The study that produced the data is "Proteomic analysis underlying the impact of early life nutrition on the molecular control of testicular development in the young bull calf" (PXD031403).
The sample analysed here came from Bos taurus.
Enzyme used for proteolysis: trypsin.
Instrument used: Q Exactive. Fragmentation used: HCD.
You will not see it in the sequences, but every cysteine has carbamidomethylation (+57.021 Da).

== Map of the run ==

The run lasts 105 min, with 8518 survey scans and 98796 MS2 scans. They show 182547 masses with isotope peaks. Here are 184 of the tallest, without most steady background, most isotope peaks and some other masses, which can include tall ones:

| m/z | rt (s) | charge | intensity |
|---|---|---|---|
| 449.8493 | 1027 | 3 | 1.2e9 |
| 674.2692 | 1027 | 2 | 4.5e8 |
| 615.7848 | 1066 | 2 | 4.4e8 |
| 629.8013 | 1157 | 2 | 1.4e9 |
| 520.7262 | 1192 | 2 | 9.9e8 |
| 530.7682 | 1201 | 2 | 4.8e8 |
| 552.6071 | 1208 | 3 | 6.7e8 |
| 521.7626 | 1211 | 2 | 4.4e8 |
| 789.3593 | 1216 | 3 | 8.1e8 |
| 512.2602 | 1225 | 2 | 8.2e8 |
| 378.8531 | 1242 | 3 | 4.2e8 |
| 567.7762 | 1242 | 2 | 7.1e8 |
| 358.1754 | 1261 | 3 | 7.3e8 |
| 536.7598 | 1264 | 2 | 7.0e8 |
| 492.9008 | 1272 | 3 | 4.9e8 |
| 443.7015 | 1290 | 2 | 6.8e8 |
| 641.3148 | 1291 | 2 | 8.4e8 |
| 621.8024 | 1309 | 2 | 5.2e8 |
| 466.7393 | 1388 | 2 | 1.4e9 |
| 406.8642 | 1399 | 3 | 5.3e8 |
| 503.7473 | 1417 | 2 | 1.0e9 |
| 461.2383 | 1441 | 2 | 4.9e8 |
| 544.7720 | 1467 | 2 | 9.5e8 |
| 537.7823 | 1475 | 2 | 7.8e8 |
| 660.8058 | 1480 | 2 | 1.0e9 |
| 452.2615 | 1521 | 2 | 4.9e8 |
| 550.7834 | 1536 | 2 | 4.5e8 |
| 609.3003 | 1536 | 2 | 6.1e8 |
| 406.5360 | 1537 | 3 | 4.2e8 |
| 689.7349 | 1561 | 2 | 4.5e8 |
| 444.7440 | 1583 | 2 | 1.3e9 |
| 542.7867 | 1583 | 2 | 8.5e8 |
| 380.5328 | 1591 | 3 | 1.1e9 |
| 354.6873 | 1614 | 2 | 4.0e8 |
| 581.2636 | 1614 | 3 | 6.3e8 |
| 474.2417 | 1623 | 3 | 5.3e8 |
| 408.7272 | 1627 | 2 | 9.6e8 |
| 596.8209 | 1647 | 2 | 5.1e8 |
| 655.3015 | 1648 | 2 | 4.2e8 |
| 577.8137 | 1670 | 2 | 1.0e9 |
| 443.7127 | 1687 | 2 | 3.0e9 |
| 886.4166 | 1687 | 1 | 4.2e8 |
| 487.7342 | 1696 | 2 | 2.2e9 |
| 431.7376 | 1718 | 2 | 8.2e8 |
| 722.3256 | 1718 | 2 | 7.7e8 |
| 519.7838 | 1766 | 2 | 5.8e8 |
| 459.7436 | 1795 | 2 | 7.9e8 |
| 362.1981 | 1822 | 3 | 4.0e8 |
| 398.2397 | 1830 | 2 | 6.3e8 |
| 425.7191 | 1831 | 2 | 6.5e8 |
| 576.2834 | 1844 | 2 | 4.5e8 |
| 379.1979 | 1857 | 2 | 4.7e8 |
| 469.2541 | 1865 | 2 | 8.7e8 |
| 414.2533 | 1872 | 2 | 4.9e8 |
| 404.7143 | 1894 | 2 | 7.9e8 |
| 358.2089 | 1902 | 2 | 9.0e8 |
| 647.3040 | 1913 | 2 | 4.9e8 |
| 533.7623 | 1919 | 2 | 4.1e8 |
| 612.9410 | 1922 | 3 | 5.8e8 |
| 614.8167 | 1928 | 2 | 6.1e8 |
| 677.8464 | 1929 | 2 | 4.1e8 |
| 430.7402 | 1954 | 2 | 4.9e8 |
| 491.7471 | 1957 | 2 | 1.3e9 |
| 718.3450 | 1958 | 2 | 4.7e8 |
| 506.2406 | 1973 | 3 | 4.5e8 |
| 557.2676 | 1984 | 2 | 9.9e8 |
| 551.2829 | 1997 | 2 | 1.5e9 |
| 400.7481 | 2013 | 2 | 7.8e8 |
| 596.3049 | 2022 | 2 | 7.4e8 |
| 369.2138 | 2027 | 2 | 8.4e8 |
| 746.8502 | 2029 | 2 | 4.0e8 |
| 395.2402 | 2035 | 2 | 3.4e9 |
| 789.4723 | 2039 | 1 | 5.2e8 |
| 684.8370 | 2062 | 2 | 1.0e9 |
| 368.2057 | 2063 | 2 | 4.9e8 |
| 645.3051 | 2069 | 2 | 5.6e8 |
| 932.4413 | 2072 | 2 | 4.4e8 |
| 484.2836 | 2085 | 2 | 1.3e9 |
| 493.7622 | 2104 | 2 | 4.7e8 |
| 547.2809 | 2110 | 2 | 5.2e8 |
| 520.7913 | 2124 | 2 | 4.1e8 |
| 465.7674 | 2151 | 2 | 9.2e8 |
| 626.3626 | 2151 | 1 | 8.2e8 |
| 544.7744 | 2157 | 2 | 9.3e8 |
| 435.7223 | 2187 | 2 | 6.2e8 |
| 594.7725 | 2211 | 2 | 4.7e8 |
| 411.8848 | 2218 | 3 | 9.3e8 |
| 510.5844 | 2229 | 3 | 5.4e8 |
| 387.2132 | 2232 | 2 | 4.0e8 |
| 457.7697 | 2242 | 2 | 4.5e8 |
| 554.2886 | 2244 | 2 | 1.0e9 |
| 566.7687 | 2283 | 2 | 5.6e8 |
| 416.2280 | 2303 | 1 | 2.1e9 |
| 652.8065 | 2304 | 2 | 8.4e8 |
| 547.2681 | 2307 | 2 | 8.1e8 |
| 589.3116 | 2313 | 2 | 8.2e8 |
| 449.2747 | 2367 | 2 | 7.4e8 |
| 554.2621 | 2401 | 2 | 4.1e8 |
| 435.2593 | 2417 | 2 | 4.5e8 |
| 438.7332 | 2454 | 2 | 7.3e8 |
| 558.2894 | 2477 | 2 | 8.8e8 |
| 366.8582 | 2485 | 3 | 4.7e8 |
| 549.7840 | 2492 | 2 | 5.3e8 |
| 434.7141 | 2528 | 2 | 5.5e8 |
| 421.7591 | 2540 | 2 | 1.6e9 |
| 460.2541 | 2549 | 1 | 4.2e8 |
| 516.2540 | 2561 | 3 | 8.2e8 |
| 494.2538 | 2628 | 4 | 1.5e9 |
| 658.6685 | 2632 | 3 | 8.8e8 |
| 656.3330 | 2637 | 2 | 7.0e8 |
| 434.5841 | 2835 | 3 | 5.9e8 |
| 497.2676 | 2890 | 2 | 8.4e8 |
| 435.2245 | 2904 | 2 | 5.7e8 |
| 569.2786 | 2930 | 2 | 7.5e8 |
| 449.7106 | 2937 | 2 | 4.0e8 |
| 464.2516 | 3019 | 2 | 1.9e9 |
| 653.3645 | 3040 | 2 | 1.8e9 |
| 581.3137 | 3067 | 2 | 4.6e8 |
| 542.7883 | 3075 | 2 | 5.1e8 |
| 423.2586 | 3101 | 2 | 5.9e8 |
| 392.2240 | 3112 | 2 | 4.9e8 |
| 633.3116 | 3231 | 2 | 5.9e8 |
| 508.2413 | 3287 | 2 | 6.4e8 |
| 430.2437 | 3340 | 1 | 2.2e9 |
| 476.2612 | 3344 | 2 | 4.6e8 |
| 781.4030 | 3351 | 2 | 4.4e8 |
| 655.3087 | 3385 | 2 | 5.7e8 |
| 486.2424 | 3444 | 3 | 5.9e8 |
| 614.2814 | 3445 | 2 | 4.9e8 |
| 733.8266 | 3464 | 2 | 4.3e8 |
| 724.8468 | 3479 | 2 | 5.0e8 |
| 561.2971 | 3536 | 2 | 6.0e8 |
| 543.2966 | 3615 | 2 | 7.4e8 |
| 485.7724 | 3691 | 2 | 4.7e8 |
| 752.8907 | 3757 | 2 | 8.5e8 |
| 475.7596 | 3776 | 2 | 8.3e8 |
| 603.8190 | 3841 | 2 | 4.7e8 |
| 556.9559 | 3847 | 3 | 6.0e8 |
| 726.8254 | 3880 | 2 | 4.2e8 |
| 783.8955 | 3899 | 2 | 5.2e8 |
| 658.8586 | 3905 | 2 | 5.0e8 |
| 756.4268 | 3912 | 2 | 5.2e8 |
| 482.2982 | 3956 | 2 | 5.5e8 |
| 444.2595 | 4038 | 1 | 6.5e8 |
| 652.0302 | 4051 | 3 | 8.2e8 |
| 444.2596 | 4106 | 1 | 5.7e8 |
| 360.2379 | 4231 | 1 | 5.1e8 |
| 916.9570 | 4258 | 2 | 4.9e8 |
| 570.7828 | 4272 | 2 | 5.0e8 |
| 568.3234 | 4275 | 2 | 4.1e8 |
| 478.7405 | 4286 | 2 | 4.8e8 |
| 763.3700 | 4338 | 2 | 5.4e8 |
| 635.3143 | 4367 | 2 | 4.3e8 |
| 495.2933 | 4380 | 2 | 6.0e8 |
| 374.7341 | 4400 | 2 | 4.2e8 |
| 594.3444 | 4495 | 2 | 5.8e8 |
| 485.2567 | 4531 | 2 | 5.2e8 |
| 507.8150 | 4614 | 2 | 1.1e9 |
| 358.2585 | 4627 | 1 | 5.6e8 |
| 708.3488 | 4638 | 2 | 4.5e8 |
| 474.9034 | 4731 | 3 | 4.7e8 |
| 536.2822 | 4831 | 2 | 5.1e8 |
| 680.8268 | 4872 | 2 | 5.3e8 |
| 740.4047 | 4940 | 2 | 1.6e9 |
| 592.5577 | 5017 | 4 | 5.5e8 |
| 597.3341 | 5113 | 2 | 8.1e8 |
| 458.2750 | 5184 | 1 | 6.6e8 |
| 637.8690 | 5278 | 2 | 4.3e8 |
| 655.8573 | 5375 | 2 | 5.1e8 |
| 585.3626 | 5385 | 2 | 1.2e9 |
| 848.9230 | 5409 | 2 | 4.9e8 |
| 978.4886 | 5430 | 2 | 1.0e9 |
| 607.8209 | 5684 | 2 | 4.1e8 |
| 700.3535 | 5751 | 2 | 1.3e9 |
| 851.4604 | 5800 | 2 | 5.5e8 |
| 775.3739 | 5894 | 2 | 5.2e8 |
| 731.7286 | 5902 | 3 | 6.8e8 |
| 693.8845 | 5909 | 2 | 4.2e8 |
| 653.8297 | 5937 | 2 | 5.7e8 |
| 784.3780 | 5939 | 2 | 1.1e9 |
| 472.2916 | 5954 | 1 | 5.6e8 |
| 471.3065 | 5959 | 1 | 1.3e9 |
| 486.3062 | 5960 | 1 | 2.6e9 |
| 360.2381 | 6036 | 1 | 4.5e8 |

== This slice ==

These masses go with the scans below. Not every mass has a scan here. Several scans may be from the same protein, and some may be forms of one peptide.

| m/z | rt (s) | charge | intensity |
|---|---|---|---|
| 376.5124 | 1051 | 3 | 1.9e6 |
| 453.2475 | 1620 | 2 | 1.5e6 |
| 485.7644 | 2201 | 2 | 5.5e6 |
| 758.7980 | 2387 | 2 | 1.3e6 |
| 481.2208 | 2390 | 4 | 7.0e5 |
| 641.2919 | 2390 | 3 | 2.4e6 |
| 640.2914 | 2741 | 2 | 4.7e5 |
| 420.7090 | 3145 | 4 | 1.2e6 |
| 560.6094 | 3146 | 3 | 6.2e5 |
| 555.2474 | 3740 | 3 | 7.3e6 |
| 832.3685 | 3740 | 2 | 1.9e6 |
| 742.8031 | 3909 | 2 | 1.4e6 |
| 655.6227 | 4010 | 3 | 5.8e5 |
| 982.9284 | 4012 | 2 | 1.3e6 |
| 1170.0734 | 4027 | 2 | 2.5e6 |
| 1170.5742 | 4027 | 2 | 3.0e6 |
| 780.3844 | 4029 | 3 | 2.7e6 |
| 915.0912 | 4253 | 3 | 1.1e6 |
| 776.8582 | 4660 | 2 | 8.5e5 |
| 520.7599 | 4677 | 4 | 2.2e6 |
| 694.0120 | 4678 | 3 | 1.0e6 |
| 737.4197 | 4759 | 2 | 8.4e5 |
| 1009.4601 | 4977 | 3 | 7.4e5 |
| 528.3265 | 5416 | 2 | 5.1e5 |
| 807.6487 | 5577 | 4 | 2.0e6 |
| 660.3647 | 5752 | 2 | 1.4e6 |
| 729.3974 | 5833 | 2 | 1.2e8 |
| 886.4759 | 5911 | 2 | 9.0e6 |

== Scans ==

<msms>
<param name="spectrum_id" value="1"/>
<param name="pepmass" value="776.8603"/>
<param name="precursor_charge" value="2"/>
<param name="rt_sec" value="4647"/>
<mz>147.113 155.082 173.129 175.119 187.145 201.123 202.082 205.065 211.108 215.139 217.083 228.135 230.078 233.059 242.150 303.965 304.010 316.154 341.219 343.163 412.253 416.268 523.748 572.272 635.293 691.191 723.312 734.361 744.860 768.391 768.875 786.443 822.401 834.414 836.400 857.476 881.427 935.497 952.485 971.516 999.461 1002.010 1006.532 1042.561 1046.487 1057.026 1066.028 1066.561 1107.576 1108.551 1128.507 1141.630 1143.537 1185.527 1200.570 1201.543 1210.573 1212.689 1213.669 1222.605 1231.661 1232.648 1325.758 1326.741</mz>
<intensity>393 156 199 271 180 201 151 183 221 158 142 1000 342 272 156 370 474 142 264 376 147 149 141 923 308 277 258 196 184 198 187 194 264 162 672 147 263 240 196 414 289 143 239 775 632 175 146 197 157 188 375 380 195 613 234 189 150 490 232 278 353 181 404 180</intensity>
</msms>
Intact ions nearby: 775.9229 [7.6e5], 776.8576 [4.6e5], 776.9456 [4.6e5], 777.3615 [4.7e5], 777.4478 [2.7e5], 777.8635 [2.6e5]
Peptide call: NDLEEAFVHFM(ox)GK, confident
Source protein: ADP-dependent glucokinase (ADPGK, A2VE47)
Explained peaks: 147.11 [y1] | 202.08 [a2] | 230.08 [b2] | 343.16 [b3] | 635.29 [y5] | 734.36 [y6] | 744.86 [precursor-CH4SO 2+] | 881.43 [y7] | 952.49 [y8] | 1185.53 [b10-NH3] | 1210.57 [y10]

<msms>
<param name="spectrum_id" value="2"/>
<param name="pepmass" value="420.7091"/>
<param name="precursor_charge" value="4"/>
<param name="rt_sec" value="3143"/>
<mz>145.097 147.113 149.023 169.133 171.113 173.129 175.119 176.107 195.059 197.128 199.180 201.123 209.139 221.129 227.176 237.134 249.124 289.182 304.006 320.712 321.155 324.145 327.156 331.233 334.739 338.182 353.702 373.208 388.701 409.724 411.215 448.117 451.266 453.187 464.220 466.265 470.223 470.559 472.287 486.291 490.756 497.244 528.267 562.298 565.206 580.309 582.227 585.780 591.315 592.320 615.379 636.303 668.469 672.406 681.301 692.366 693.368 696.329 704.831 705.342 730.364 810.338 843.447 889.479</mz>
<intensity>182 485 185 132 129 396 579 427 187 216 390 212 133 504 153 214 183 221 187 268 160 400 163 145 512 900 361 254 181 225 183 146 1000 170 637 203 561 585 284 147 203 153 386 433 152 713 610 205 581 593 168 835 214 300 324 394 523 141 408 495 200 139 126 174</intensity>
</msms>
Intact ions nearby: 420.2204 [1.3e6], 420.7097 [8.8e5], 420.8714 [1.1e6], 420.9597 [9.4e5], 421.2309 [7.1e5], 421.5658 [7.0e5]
Peptide call: ATVHTDSFDEFRVR, confident
Source protein: Protein PML (PML, A0A3Q1M8R6)
Explained peaks: 145.10 [a2] | 175.12 [y1] | 289.18 [y4 2+] | 353.70 [y5 2+] | 411.22 [y6 2+] | 470.22 [y11 3+] | 470.56 [y11 3+ isotope] | 528.27 [y8 2+] | 585.78 [y9 2+] | 636.30 [y10 2+] | 704.83 [y11 2+]
Likely interfering peptide: WHEEVEIYR, 3+, precursor 420.87. Ions: 324.15 [b2] | 338.18 [y2] | 451.27 [y3] | 453.19 [b3] | 580.31 [y4] | 582.23 [b4] | 681.30 [b5] | 810.34 [b6]

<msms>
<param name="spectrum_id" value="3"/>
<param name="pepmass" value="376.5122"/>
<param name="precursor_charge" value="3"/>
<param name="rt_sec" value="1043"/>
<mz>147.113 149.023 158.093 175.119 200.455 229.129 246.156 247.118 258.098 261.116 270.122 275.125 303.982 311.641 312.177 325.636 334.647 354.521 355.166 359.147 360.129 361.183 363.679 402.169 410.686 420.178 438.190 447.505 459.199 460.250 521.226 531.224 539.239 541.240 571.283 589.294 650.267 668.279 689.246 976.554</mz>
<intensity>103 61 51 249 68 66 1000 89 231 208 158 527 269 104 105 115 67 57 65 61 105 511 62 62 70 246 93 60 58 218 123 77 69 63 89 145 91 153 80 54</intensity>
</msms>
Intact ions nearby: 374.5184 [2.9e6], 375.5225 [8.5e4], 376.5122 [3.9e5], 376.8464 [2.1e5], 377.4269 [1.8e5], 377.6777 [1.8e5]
Peptide call: HHYTEVDAR, confident
Source protein: Cdc42 effector protein 1 (CDC42EP1, Q17QW1)
Explained peaks: 158.09 [y1-NH3] | 175.12 [y1] | 229.13 [y2-NH3] | 246.16 [y2] | 261.12 [b4-H2O 2+] | 270.12 [b4 2+] | 275.13 [b2] | 325.64 [b5-H2O 2+] | 334.65 [b5 2+] | 361.18 [y3] | 420.18 [b3-H2O] | 438.19 [b3] | 460.25 [y4] | 521.23 [b4-H2O] | 539.24 [b4] | 571.28 [y5-H2O] | 589.29 [y5] | 650.27 [b5-H2O] | 668.28 [b5]

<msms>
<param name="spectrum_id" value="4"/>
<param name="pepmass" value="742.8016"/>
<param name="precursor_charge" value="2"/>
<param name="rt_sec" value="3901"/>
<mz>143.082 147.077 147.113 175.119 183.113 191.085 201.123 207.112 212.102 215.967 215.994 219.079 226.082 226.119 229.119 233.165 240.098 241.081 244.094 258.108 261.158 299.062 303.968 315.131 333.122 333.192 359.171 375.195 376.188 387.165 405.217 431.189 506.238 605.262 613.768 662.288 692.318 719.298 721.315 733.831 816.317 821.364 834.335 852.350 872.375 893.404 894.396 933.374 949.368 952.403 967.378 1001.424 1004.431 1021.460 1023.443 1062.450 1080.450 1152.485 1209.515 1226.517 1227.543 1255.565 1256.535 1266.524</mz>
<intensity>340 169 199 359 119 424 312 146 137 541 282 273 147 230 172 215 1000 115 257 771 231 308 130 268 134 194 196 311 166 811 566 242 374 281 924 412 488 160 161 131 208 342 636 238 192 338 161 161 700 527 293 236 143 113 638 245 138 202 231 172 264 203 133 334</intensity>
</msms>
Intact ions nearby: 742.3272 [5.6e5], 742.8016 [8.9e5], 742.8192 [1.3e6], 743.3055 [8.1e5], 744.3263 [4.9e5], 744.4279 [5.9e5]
Peptide call: SMNEAMEWMNNK, confident
Source protein: Heat shock 70 kDa protein 4 (HSPA4, E1BBY7)
Explained peaks: 147.11 [y1] | 191.09 [a2] | 219.08 [b2] | 261.16 [y2] | 315.13 [int NEA] | 333.12 [b3] | 375.20 [y3] | 506.24 [y4] | 692.32 [y5] | 821.36 [y6] | 952.40 [y7] | 1023.44 [y8] | 1152.49 [y9] | 1266.52 [y10]

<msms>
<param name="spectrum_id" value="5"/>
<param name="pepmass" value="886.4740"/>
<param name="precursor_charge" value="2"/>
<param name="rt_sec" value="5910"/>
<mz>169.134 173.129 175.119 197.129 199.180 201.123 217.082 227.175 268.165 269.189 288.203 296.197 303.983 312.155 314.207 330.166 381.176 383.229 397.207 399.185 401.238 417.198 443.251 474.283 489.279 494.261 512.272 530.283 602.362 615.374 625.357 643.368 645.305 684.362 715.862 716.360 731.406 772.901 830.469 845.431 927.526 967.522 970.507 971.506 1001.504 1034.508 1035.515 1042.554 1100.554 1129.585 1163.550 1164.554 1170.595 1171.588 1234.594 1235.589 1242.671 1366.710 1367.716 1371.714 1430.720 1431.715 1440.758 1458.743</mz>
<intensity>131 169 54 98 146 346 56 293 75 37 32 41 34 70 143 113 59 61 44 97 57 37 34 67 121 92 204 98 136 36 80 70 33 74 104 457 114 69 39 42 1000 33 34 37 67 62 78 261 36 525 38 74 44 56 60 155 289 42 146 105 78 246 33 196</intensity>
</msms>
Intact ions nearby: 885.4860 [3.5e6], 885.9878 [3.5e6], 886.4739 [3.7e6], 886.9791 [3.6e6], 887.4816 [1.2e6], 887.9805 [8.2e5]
Peptide call: SLLSELSDPVELRVAGS, confident
Source protein: Alpha-1B-glycoprotein (A1BG, Q2KJF1)
Explained peaks: 169.13 [int PV-CO] | 173.13 [a2] | 197.13 [int PV] | 199.18 [int LL-CO] | 201.12 [b2] | 217.08 [int SE] | 227.18 [int LL] | 296.20 [b3-H2O] | 312.16 [int DPV] | 314.21 [b3] | 330.17 [int LSE] | 383.23 [b4-H2O] | 399.19 [int SDPV] | 401.24 [b4] | 417.20 [int SELS] | 443.25 [int LLSE] | 489.28 [y5] | 512.27 [b5-H2O] | 530.28 [b5] | 602.36 [y6] | 615.37 [a6] | 625.36 [b6-H2O] | 643.37 [b6] | 731.41 [y7] | 830.47 [y8] | 845.43 [b8] | 927.53 [y9] | 1042.55 [y10] | 1129.59 [y11] | 1170.60 [b11] | 1171.59 [b11 isotope] | 1242.67 [y12] | 1371.71 [y13] | 1458.74 [y14]

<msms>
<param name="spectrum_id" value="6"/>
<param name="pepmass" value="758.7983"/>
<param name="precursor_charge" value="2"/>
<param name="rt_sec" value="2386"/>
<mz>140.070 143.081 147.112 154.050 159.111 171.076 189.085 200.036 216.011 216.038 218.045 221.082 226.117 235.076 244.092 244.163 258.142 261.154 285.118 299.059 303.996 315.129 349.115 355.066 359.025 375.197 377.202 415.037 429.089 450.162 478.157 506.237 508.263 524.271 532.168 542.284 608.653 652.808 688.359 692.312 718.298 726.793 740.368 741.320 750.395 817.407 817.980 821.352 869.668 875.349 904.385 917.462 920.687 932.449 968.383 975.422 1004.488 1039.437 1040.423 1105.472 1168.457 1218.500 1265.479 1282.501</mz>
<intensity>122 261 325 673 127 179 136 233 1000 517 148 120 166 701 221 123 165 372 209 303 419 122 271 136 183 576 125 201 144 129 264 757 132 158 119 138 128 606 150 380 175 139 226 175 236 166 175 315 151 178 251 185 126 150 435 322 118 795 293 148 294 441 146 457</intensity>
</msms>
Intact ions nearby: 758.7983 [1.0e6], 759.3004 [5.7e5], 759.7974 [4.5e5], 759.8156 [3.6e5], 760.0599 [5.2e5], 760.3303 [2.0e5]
Compared with scan 4, the neutral mass is about 31.99 Da heavier. Shared peaks include scan 4's y1, y2, y3, y4, y5 and y6.
Peptide call: SM(ox)NEAM(ox)EWMNNK, confident
Source protein: Heat shock 70 kDa protein 4 (HSPA4, E1BBY7)
Explained peaks: 147.11 [y1] | 171.08 [b2-CH4SO] | 235.08 [b2] | 261.15 [y2] | 285.12 [b3-CH4SO] | 315.13 [int NEA] | 349.12 [b3] | 375.20 [y3] | 450.16 [a4] | 478.16 [b4] | 506.24 [y4] | 532.17 [b5-NH3] | 692.31 [y5] | 726.79 [precursor-CH4SO 2+] | 821.35 [y6] | 968.38 [y7] | 1039.44 [y8] | 1168.46 [y9] | 1265.48 [y10-NH3] | 1282.50 [y10]

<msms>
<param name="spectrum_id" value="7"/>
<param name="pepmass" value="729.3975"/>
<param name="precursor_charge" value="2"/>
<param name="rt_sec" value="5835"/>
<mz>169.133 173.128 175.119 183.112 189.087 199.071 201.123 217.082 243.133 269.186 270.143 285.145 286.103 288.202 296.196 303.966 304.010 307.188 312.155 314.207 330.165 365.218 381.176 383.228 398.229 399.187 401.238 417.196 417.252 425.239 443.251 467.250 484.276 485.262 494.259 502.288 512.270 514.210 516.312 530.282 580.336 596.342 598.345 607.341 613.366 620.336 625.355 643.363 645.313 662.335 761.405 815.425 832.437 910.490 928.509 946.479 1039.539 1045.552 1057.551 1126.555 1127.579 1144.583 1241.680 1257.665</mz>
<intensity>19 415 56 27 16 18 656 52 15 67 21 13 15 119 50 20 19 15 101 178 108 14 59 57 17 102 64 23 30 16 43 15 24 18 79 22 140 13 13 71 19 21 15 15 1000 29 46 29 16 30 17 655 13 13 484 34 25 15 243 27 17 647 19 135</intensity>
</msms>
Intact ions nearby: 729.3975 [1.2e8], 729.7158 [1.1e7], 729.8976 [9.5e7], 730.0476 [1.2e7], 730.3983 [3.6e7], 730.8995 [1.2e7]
Relative to scan 5, this peptide measures about 314.15 Da lighter. Recurring here: that scan's b2, b3, b4, b5 and b6. Moved by the same mass: scan 5's y6 to 288.20 (y2 here), y8 to 516.31 (y4 here), y9 to 613.37 (y5 here), y11 to 815.43 (y7 here), y12 to 928.51 (y8 here).
Peptide call: SLLSELSDPVELR, confident
Source protein: Alpha-1B-glycoprotein (A1BG, Q2KJF1)
Explained peaks: 173.13 [a2] | 175.12 [y1] | 183.11 [b2-H2O] | 189.09 [int SE-CO] | 199.07 [int SE-H2O] | 201.12 [b2] | 217.08 [int SE] | 243.13 [int EL] | 288.20 [y2] | 296.20 [b3-H2O] | 312.16 [int DPV] | 314.21 [b3] | 330.17 [int LSE] | 383.23 [b4-H2O] | 399.19 [int SDPV] | 401.24 [b4] | 417.20 [int SELS] | 443.25 [int LLSE] | 502.29 [a5] | 512.27 [b5-H2O] | 516.31 [y4] | 530.28 [b5] | 596.34 [y5-NH3] | 613.37 [y5] | 620.34 [y11-H2O 2+] | 625.36 [b6-H2O] | 643.36 [b6] | 815.43 [y7] | 910.49 [y8-H2O] | 928.51 [y8] | 1039.54 [y9-H2O] | 1057.55 [y9] | 1144.58 [y10] | 1257.67 [y11]

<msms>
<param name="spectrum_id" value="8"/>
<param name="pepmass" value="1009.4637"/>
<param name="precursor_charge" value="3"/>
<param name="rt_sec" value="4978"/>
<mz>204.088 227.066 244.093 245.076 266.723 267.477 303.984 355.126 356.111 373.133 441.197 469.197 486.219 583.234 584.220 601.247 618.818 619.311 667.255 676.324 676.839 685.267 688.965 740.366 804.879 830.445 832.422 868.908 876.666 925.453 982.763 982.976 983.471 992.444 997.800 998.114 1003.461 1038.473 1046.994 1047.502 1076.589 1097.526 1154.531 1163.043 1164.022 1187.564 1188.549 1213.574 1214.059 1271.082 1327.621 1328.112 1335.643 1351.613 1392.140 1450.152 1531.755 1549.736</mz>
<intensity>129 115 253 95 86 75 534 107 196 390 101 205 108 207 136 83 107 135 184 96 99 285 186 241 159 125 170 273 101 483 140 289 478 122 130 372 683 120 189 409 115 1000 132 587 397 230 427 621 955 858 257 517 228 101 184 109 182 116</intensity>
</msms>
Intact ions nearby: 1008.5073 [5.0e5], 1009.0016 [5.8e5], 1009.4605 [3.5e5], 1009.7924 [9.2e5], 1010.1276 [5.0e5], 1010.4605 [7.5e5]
Peptide call: QDELDTMTQDLQEQDRTFGAAQAQMR, fairly confident
Source protein: Protein PML (PML, A0A3Q1M8R6)
Explained peaks: 227.07 [b2-NH3] | 244.09 [b2] | 245.08 [int DE] | 355.13 [b3-H2O] | 356.11 [b3-NH3] | 373.13 [b3] | 469.20 [b4-NH3] | 486.22 [b4] | 583.23 [b5-H2O] | 584.22 [b5-NH3] | 601.25 [b5] | 618.82 [y11 2+] | 676.32 [y12 2+] | 685.27 [b6-NH3] | 740.37 [y13 2+] | 804.88 [y14 2+] | 832.42 [y8] | 868.91 [y15 2+] | 925.45 [y16 2+] | 982.98 [y17 2+] | 983.47 [y17 2+ isotope] | 1003.46 [precursor-H2O 3+] | 1038.47 [y18-NH3 2+] | 1046.99 [y18 2+] | 1047.50 [y18 2+ isotope] | 1097.53 [y19 2+] | 1154.53 [y20-NH3 2+] | 1163.04 [y20 2+] | 1213.57 [y21 2+] | 1271.08 [y22 2+] | 1327.62 [y23 2+] | 1328.11 [y23 2+ isotope] | 1392.14 [y24 2+]

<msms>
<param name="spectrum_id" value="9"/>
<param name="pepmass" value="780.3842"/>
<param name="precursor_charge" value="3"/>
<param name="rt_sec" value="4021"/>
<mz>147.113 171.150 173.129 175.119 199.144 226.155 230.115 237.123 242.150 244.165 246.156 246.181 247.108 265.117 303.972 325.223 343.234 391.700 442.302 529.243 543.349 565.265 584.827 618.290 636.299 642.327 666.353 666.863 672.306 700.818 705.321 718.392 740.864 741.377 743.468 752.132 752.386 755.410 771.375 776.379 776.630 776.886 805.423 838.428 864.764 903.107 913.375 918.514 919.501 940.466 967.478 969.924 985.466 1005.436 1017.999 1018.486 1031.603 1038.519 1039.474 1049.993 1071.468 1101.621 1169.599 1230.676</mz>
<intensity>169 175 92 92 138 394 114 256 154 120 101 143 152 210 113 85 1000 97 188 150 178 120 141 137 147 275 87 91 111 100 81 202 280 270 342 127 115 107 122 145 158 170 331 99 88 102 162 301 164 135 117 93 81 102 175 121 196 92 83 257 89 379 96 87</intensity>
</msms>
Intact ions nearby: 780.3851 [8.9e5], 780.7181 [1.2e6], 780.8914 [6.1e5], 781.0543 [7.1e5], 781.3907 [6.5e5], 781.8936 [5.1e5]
Peptide call: TYTQAASNDSAQGSDVSLTVPKV, fairly confident
Source protein: MHC class I antigen (Man2, O77977)
Explained peaks: 230.12 [int AAS] | 237.12 [a2] | 246.18 [y2] | 247.11 [b2-H2O] | 265.12 [b2] | 325.22 [y3-H2O] | 343.23 [y3] | 442.30 [y4] | 543.35 [y5] | 565.27 [b5] | 618.29 [b6-H2O] | 636.30 [b6] | 705.32 [b7-H2O] | 743.47 [y7] | 1101.62 [y11]

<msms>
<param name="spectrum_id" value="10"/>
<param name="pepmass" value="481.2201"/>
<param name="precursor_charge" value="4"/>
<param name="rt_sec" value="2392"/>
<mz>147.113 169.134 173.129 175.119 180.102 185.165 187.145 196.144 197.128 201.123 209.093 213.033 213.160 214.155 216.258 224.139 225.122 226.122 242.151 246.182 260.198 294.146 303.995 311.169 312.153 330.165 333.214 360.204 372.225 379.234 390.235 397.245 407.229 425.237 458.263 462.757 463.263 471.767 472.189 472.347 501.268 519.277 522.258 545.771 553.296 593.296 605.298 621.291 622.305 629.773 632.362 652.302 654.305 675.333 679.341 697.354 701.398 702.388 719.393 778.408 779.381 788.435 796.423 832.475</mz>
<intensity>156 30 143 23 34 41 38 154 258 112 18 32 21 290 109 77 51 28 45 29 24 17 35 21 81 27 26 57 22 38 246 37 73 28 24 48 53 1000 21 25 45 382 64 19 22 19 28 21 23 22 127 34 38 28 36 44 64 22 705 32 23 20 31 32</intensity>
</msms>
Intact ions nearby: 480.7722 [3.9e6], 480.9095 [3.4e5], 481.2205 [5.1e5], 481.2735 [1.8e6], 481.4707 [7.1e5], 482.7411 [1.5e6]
Peptide call: NKEDQYDHLDAADM(ox)LK, fairly confident
Source protein: Heat shock 70 kDa protein 4 (HSPA4, E1BBY7)
Explained peaks: 147.11 [y1] | 226.12 [b2-NH3] | 260.20 [y2] | 407.23 [y3] | 458.26 [y4-CH4SO] | 522.26 [y4] | 593.30 [y5] | 622.31 [y11-CH4SO 2+] | 629.77 [b10 2+] | 654.31 [y11 2+]
Likely interfering peptide: QISLEGSVK, 2+, precursor 480.77. Ions: 242.15 [b2] | 246.18 [y2] | 333.21 [y3] | 390.24 [y4] | 519.28 [y5] | 632.36 [y6] | 719.39 [y7] | 832.48 [y8]

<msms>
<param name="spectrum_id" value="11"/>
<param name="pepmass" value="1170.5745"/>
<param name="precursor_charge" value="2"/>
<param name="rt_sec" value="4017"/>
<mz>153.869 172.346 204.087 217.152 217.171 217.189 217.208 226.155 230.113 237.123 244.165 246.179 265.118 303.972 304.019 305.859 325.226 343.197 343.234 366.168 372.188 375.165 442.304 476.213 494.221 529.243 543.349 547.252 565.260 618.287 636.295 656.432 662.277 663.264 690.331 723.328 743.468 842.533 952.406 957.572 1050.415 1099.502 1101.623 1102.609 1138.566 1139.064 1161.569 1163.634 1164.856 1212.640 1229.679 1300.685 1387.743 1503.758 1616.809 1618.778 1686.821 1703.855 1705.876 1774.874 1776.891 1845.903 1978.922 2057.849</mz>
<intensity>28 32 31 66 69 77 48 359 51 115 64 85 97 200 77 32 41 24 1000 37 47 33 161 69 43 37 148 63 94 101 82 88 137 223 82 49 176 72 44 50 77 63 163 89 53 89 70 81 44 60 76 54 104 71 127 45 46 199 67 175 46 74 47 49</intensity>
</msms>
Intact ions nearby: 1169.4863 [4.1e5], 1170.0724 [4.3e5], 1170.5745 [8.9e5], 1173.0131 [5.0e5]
Peptide call: TYTQAASNDSAQGSDVSLTVPKV via the M+1 peak, confident
Source protein: MHC class I antigen (Man2, O77977)
Explained peaks: 226.16 [int PK] | 230.11 [int TQ] | 237.12 [a2] | 246.18 [y2] | 265.12 [b2] | 343.23 [y3] | 366.17 [b3] | 372.19 [int TQAA] | 442.30 [y4] | 476.21 [b4-H2O] | 494.22 [b4] | 543.35 [y5] | 547.25 [b5-H2O] | 565.26 [b5] | 618.29 [b6-H2O] | 636.30 [b6] | 656.43 [y6] | 723.33 [b7] | 743.47 [y7] | 842.53 [y8] | 952.41 [b9] | 957.57 [y9] | 1101.62 [y11] | 1161.57 [precursor-NH3 2+] | 1212.64 [y12-NH3] | 1229.68 [y12] | 1300.69 [y13] | 1387.74 [y14] | 1616.81 [y16] | 1686.82 [y17-NH3] | 1703.86 [y17] | 1774.87 [y18] | 1845.90 [y19] | 1978.92 [b20-H2O]

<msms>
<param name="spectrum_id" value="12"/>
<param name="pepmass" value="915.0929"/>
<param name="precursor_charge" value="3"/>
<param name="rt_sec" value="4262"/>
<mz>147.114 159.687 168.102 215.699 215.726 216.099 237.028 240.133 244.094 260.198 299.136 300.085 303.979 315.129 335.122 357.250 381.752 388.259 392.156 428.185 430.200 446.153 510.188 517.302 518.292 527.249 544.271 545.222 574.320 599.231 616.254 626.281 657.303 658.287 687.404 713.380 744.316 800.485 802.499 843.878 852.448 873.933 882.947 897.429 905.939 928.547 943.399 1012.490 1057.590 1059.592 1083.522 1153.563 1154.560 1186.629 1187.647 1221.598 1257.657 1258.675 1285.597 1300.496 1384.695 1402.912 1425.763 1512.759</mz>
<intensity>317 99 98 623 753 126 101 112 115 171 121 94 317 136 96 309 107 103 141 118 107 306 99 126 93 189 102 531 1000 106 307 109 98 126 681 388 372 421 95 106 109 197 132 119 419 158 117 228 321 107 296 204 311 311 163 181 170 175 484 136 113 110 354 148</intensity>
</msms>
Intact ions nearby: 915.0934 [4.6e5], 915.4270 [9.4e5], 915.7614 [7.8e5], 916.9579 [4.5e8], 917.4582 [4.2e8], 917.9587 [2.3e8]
Peptide call: DSDQVAQGDGEESPAAEEQLLGEQIK, confident
Source protein: Protein transport protein Sec31A (SEC31A, A0AAA9SZZ0)
Explained peaks: 147.11 [y1] | 216.10 [int DQ-CO] | 240.13 [int PAA] | 244.09 [int DQ] | 260.20 [y2] | 300.09 [b3-H2O] | 315.13 [int GEQ] | 388.26 [y3] | 446.15 [b4] | 517.30 [y4] | 545.22 [b5] | 574.32 [y5] | 599.23 [b6-NH3] | 616.25 [b6] | 626.28 [int PAAEEQ] | 687.40 [y6] | 713.38 [y13 2+] | 744.32 [b7] | 800.49 [y7] | 905.94 [y17-NH3 2+] | 928.55 [y8] | 1057.59 [y9] | 1186.63 [y10] | 1257.66 [y11] | 1300.50 [b13-H2O] | 1425.76 [y13]

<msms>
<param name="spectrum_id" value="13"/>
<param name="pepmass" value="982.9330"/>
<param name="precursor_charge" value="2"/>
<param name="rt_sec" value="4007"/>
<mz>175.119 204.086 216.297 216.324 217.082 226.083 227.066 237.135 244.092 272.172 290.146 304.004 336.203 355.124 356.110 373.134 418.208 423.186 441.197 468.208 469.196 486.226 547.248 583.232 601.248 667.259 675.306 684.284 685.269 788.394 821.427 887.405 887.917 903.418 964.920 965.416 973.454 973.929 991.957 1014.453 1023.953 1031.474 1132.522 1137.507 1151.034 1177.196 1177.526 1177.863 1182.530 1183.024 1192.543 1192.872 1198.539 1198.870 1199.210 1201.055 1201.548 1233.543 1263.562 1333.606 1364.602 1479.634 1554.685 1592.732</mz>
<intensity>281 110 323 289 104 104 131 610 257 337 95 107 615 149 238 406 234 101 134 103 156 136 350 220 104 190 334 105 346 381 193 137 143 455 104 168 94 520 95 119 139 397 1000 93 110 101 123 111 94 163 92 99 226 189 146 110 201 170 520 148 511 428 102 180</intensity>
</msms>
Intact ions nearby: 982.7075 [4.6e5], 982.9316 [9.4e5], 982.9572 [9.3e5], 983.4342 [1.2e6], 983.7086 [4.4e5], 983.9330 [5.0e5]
Against scan 8, this peptide measures about 1061.52 Da lighter. The peaks in common include that scan's b2, b3, b4 and b5.
Peptide call: QDELDTMTQDLQEQDR, confident
Source protein: Protein PML (PML, A0A3Q1M8R6)
Explained peaks: 175.12 [y1] | 217.08 [int DT] | 226.08 [b2-H2O] | 227.07 [b2-NH3] | 244.09 [b2] | 290.15 [y2] | 355.12 [b3-H2O] | 356.11 [b3-NH3] | 373.13 [b3] | 418.21 [y3] | 468.21 [b4-H2O] | 469.20 [b4-NH3] | 486.23 [b4] | 547.25 [y4] | 583.23 [b5-H2O] | 601.25 [b5] | 675.31 [y5] | 684.28 [b6-H2O] | 685.27 [b6-NH3] | 788.39 [y6] | 903.42 [y7] | 973.93 [precursor-H2O 2+] | 1014.45 [y8-NH3] | 1031.47 [y8] | 1132.52 [y9] | 1263.56 [y10] | 1364.60 [y11] | 1479.63 [y12] | 1592.73 [y13]

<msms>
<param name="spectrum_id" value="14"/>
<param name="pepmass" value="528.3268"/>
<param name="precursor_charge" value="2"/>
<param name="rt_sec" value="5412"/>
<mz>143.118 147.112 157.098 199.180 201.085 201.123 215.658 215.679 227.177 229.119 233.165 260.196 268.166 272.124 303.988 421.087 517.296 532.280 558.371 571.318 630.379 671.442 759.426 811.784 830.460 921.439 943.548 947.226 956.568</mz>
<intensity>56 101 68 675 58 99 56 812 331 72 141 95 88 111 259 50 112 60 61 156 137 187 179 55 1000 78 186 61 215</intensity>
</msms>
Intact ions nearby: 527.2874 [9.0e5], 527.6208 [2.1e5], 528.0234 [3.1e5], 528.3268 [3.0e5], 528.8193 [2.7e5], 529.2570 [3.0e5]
Peptide call: VGDLLQAVLK, confident
Source protein: A-kinase anchoring protein 11 (AKAP11, F1N388)
Explained peaks: 147.11 [y1] | 157.10 [b2] | 260.20 [y2] | 272.12 [b3] | 671.44 [y6] | 956.57 [y9]

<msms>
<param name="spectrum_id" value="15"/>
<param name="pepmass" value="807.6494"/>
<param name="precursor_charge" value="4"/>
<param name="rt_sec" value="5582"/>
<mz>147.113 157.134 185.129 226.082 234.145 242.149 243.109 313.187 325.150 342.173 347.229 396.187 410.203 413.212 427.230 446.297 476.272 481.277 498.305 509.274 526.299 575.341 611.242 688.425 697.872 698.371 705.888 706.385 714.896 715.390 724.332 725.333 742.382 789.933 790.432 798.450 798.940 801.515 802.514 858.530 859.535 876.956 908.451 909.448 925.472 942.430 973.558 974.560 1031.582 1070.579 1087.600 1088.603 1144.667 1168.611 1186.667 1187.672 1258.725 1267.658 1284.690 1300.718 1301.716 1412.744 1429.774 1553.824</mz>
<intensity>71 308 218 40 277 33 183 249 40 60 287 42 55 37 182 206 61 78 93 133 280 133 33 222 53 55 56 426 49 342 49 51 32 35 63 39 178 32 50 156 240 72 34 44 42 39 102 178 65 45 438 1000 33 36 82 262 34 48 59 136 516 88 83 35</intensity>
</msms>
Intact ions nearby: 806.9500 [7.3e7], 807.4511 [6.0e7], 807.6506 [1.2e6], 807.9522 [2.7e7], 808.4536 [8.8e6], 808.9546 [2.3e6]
Peptide call: unidentified
Several fragments fit a peptide of similar m/z: AIQNVNDGILEVLSK, 2+, precursor 806.95. Ions: 147.11 [y1] | 185.13 [b2] | 234.15 [y2] | 313.19 [b3] | 347.23 [y3] | 427.23 [b4] | 446.30 [y4] | 526.30 [b5] | 575.34 [y5] | 688.43 [y6] | 858.53 [y8] | 925.47 [b9] | 973.56 [y9] | 1087.60 [y10] | 1186.67 [y11] | 1300.72 [y12]

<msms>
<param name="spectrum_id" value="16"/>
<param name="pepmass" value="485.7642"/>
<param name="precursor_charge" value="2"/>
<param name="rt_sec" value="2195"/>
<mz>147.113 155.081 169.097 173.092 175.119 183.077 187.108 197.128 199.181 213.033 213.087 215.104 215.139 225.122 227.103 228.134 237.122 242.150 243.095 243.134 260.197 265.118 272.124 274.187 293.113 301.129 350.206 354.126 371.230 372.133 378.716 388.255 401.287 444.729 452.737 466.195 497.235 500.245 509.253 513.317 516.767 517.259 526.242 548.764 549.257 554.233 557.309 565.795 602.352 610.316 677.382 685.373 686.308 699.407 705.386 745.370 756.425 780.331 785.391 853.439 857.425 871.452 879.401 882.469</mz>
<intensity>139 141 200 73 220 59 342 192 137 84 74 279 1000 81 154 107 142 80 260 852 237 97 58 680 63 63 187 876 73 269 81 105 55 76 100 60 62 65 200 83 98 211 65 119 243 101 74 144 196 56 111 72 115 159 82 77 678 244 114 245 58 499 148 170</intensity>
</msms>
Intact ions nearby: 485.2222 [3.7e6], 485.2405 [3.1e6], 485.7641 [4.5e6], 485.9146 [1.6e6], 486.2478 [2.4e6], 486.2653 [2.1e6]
Peptide call: VDGPDVQIK, confident
Source protein: a variant or close relative of Protein transport protein Sec31A (SEC31A, A0AAA9SZZ0)
Explained peaks: 147.11 [y1] | 187.11 [a2] | 215.10 [b2] | 260.20 [y2] | 272.12 [b3] | 350.21 [y6 2+] | 371.23 [y3-NH3] | 378.72 [y7 2+] | 388.26 [y3] | 466.20 [b5-H2O] | 602.35 [y5] | 699.41 [y6] | 756.43 [y7] | 853.44 [y8-H2O] | 871.45 [y8]

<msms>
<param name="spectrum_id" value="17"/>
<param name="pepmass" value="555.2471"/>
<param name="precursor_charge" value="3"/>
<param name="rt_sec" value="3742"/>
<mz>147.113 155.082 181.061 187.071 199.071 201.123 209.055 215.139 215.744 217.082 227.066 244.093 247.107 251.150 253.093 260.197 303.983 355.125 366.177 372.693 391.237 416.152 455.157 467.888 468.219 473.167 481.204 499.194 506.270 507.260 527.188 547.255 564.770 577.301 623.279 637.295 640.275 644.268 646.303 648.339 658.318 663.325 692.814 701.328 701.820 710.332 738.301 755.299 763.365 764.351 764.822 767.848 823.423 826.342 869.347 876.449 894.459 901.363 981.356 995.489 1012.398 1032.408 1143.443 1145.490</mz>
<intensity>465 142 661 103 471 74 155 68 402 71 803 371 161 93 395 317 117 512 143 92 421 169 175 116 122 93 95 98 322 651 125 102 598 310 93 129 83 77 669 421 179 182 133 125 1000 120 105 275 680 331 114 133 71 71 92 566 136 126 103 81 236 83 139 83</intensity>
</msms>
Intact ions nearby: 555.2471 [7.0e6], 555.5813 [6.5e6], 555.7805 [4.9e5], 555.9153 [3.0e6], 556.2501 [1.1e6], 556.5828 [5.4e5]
Peptide call: EDQYDHLDAADMLK, confident
Source protein: Heat shock 70 kDa protein 4 (HSPA4, E1BBY7)
Explained peaks: 147.11 [y1] | 187.07 [int DA] | 217.08 [a2] | 227.07 [b2-H2O] | 244.09 [int DQ] | 251.15 [int HL] | 253.09 [int DH] | 260.20 [y2] | 355.13 [b3-H2O] | 366.18 [int DHL] | 391.24 [y3] | 481.20 [int DHLD] | 507.26 [y9 2+] | 564.77 [y10 2+] | 577.30 [y5] | 637.30 [y11-H2O 2+] | 646.30 [y11 2+] | 648.34 [y6] | 701.33 [y12-H2O 2+] | 701.82 [y12-NH3 2+] | 710.33 [y12 2+] | 763.37 [y7] | 767.85 [y13 2+] | 876.45 [y8] | 901.36 [b7] | 995.49 [y9-H2O]

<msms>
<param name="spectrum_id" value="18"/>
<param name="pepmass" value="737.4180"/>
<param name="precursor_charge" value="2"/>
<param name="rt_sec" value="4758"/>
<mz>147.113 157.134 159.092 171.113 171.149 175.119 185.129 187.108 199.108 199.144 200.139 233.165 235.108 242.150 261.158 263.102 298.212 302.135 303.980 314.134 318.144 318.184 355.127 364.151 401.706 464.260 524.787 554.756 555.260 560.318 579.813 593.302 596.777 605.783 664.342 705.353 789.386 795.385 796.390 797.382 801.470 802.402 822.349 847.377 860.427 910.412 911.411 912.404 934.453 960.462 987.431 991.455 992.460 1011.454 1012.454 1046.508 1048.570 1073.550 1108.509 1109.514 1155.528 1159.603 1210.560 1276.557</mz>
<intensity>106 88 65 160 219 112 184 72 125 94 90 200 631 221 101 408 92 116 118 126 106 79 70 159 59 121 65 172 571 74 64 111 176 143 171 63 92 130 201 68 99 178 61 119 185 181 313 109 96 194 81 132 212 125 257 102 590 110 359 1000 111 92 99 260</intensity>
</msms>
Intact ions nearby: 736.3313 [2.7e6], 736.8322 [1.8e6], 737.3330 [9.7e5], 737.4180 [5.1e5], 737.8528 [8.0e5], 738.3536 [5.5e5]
Peptide call: ALIQPEVLNVYSK, fairly confident
Source protein: Protein PML (PML, A0A3Q1M8R6)
Explained peaks: 147.11 [y1] | 157.13 [a2] | 185.13 [b2] | 298.21 [b3] | 524.79 [y9 2+] | 579.81 [y10-H2O 2+] | 1048.57 [y9] | 1159.60 [y10-NH3]
Likely interfering peptide: DFTPTDMAEFAAR, 2+, precursor 736.33. Ions: 175.12 [y1] | 263.10 [b2] | 364.15 [b3] | 464.26 [y4] | 593.30 [y5] | 664.34 [y6] | 795.39 [y7] | 910.41 [y8] | 1011.45 [y9] | 1108.51 [y10]

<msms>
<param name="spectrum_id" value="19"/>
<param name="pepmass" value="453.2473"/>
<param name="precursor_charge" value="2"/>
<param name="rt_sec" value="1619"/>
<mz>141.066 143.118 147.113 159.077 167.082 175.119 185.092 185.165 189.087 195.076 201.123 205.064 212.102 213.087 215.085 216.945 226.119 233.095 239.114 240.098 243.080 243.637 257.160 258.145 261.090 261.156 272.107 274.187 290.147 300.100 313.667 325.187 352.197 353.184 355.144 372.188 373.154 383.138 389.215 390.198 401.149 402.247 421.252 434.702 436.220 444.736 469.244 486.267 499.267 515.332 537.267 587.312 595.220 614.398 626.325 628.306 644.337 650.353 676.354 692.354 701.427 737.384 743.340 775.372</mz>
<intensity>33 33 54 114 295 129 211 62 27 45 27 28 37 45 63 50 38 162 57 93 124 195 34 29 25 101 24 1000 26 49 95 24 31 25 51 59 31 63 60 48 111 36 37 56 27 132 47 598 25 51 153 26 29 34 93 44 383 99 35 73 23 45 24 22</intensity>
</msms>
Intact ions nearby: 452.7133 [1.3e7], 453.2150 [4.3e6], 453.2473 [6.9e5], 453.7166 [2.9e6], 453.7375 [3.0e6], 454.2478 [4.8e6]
Peptide call: M(ox)GSVLVQR, fairly confident
Source protein: Protein PML (PML, A0A3Q1M8R6)
Explained peaks: 141.07 [b2-CH4SO] | 175.12 [y1] | 205.06 [b2] | 373.15 [b4-H2O] | 402.25 [y3] | 444.74 [precursor-NH3 2+] | 515.33 [y4] | 614.40 [y5] | 701.43 [y6]

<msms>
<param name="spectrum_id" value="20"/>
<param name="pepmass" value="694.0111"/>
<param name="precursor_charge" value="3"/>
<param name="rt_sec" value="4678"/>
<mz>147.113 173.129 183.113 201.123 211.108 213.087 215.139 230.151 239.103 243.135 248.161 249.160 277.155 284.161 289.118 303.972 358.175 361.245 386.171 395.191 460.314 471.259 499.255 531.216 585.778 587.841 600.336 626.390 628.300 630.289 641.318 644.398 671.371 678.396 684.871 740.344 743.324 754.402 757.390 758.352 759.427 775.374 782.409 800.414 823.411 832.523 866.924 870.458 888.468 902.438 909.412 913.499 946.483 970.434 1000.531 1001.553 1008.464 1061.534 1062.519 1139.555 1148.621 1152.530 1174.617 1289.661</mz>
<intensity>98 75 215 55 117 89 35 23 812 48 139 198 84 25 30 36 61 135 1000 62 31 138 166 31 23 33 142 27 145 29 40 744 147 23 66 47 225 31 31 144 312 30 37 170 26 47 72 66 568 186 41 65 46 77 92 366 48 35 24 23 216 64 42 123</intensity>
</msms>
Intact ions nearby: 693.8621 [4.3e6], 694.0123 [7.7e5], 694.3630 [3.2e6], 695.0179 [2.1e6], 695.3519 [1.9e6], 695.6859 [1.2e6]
Peptide call: LYASDQEVLDMHDFLRK, fairly confident
Source protein: Protein PML (PML, A0A3Q1M8R6)
Explained peaks: 147.11 [y1] | 249.16 [a2] | 277.16 [b2] | 678.40 [y5] | 757.39 [y12-NH3 2+] | 823.41 [y13 2+] | 866.92 [y14 2+] | 902.44 [y15 2+] | 946.48 [y7] | 1061.53 [y8] | 1174.62 [y9]

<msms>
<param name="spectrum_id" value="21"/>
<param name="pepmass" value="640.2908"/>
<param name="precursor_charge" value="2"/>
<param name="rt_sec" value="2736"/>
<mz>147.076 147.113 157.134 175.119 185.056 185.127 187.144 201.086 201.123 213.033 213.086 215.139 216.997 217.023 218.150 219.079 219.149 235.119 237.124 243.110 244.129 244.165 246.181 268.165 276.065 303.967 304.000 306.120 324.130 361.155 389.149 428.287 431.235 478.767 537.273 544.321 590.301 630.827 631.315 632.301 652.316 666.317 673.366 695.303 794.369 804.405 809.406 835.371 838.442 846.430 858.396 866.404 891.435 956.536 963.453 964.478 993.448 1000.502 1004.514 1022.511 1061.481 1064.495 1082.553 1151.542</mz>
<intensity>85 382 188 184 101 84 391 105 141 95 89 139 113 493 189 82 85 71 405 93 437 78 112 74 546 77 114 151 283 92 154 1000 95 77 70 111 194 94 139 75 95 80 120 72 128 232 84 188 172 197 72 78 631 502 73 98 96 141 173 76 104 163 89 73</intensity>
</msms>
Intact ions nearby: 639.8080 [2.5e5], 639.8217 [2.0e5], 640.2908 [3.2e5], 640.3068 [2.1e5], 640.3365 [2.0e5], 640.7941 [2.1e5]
Peptide call: CDISMEIQQR, confident
Source protein: Protein PML (PML, A0A3Q1M8R6)
Explained peaks: 175.12 [y1] | 276.07 [b2] | 361.16 [a3] | 389.15 [b3] | 431.24 [y3] | 544.32 [y4] | 673.37 [y5] | 804.41 [y6] | 891.44 [y7] | 1004.51 [y8]

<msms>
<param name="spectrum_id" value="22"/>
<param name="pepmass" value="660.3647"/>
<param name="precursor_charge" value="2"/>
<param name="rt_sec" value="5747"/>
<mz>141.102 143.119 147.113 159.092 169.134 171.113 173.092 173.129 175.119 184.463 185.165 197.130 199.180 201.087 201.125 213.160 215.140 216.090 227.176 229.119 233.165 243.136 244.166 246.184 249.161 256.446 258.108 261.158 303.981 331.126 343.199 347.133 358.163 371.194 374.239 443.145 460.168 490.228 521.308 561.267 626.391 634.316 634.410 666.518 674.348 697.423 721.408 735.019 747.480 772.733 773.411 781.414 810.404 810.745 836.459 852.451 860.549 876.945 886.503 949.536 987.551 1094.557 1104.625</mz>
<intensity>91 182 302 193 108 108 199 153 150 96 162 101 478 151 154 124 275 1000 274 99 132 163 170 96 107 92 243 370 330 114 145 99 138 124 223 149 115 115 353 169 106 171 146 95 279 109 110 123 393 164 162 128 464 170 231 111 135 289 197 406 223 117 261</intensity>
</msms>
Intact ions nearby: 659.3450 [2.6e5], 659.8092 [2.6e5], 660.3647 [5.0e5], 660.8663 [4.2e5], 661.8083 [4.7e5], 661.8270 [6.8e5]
Peptide call: TNDELLLFLNK, confident
Source protein: A-kinase anchoring protein 11 (AKAP11, F1N388)
Explained peaks: 147.11 [y1] | 261.16 [y2] | 331.13 [b3] | 358.16 [int DEL] | 374.24 [y3] | 443.15 [b4-NH3] | 460.17 [b4] | 521.31 [y4] | 747.48 [y6] | 781.41 [b7-H2O] | 860.55 [y7] | 1104.63 [y9]

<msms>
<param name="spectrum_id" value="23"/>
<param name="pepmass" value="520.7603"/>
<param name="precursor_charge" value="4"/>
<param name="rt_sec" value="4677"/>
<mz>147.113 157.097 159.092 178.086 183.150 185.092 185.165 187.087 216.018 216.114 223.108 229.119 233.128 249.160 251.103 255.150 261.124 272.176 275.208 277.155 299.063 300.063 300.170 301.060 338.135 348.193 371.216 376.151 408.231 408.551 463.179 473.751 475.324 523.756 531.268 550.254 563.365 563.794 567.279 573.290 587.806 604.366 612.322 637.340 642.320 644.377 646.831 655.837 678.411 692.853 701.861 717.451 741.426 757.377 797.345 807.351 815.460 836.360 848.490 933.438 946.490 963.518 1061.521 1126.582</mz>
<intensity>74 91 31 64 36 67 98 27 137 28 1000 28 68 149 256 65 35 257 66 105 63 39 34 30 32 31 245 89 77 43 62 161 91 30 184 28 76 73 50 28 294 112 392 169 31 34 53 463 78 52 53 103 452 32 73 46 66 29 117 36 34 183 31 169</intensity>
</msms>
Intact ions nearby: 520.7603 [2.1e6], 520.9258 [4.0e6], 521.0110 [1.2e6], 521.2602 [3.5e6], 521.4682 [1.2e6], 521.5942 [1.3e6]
The same neutral mass as scan 20, at another charge and at about the same time. Shared peaks include that scan's b2, y1, y7 and y8.
Peptide call: LYASDQEVLDMHDFLRK, confident
Source protein: Protein PML (PML, A0A3Q1M8R6)
Explained peaks: 147.11 [y1] | 249.16 [a2] | 277.16 [b2] | 348.19 [b3] | 408.23 [y6 2+] | 473.75 [y7 2+] | 531.27 [y8 2+] | 550.25 [b5] | 563.37 [y4] | 587.81 [y9 2+] | 637.34 [y10 2+] | 692.85 [y11-H2O 2+] | 701.86 [y11 2+] | 757.38 [y12-NH3 2+] | 807.35 [b7] | 815.46 [y6] | 946.49 [y7] | 1061.52 [y8]
Likely interfering peptide: SYSPYDMLESIKK, 3+, precursor 520.93. Ions: 251.10 [b2] | 275.21 [y2] | 338.14 [b3] | 475.32 [y4] | 604.37 [y5] | 717.45 [y6] | 848.49 [y7] | 963.52 [y8] | 1126.58 [y9]

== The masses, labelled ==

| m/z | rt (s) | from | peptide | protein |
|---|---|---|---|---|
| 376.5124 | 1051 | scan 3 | HHYTEVDAR | CDC42EP1 |
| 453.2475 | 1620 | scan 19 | M(ox)GSVLVQR | PML |
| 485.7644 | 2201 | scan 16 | VDGPDVQIK | a variant or close relative of SEC31A |
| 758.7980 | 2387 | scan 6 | SM(ox)NEAM(ox)EWMNNK | HSPA4 |
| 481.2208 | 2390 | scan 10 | NKEDQYDHLDAADM(ox)LK | HSPA4 |
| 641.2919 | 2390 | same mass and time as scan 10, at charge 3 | NKEDQYDHLDAADM(ox)LK | HSPA4 |
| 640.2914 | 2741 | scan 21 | CDISMEIQQR | PML |
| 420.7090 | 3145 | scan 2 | ATVHTDSFDEFRVR | PML |
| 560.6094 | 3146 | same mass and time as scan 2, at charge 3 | ATVHTDSFDEFRVR | PML |
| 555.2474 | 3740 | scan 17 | EDQYDHLDAADMLK | HSPA4 |
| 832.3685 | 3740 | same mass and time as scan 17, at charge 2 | EDQYDHLDAADMLK | HSPA4 |
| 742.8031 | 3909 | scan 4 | SMNEAMEWMNNK | HSPA4 |
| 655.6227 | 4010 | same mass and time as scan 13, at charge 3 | QDELDTMTQDLQEQDR | PML |
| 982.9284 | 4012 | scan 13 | QDELDTMTQDLQEQDR | PML |
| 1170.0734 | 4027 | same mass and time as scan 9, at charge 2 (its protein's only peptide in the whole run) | TYTQAASNDSAQGSDVSLTVPKV | Man2 (rests on one peptide) |
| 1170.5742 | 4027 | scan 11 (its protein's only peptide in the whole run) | TYTQAASNDSAQGSDVSLTVPKV via the M+1 peak | Man2 (rests on one peptide) |
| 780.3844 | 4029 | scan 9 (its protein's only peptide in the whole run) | TYTQAASNDSAQGSDVSLTVPKV | Man2 (rests on one peptide) |
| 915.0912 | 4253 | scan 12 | DSDQVAQGDGEESPAAEEQLLGEQIK | SEC31A |
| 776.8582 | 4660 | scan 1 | NDLEEAFVHFM(ox)GK | ADPGK |
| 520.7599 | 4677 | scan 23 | LYASDQEVLDMHDFLRK | PML |
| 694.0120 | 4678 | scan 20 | LYASDQEVLDMHDFLRK | PML |
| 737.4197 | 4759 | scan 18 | ALIQPEVLNVYSK | PML |
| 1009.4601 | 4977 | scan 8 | QDELDTMTQDLQEQDRTFGAAQAQMR | PML |
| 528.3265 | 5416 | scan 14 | VGDLLQAVLK | AKAP11 |
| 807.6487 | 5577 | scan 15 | not assigned | - |
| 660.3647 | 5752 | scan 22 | TNDELLLFLNK | AKAP11 |
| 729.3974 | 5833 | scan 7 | SLLSELSDPVELR | A1BG |
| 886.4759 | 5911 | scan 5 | SLLSELSDPVELRVAGS | A1BG |

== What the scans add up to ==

- Scans 2, 8, 13, 18, 19, 20, 21 and 23: 7 peptides of Protein PML (PML, A0A3Q1M8R6). These scans cover residues 227-262, 328-335, 338-354, 369-382 and 630-642 of its 871 residues.
- Scans 4, 6, 10 and 17: 3 peptides of Heat shock 70 kDa protein 4 (HSPA4, E1BBY7). These scans cover residues 718-733 and 737-748 of its 840 residues.
- Scans 5 and 7: 2 peptides of Alpha-1B-glycoprotein (A1BG, Q2KJF1). These scans cover residues 487-503 of its 503 residues.
- Scans 12 and 16: 2 peptides of Protein transport protein Sec31A (SEC31A, A0AAA9SZZ0) or of its close relatives.
- Scans 14 and 22: 2 peptides of A-kinase anchoring protein 11 (AKAP11, F1N388). These scans cover residues 1409-1419 and 1871-1880 of its 1913 residues.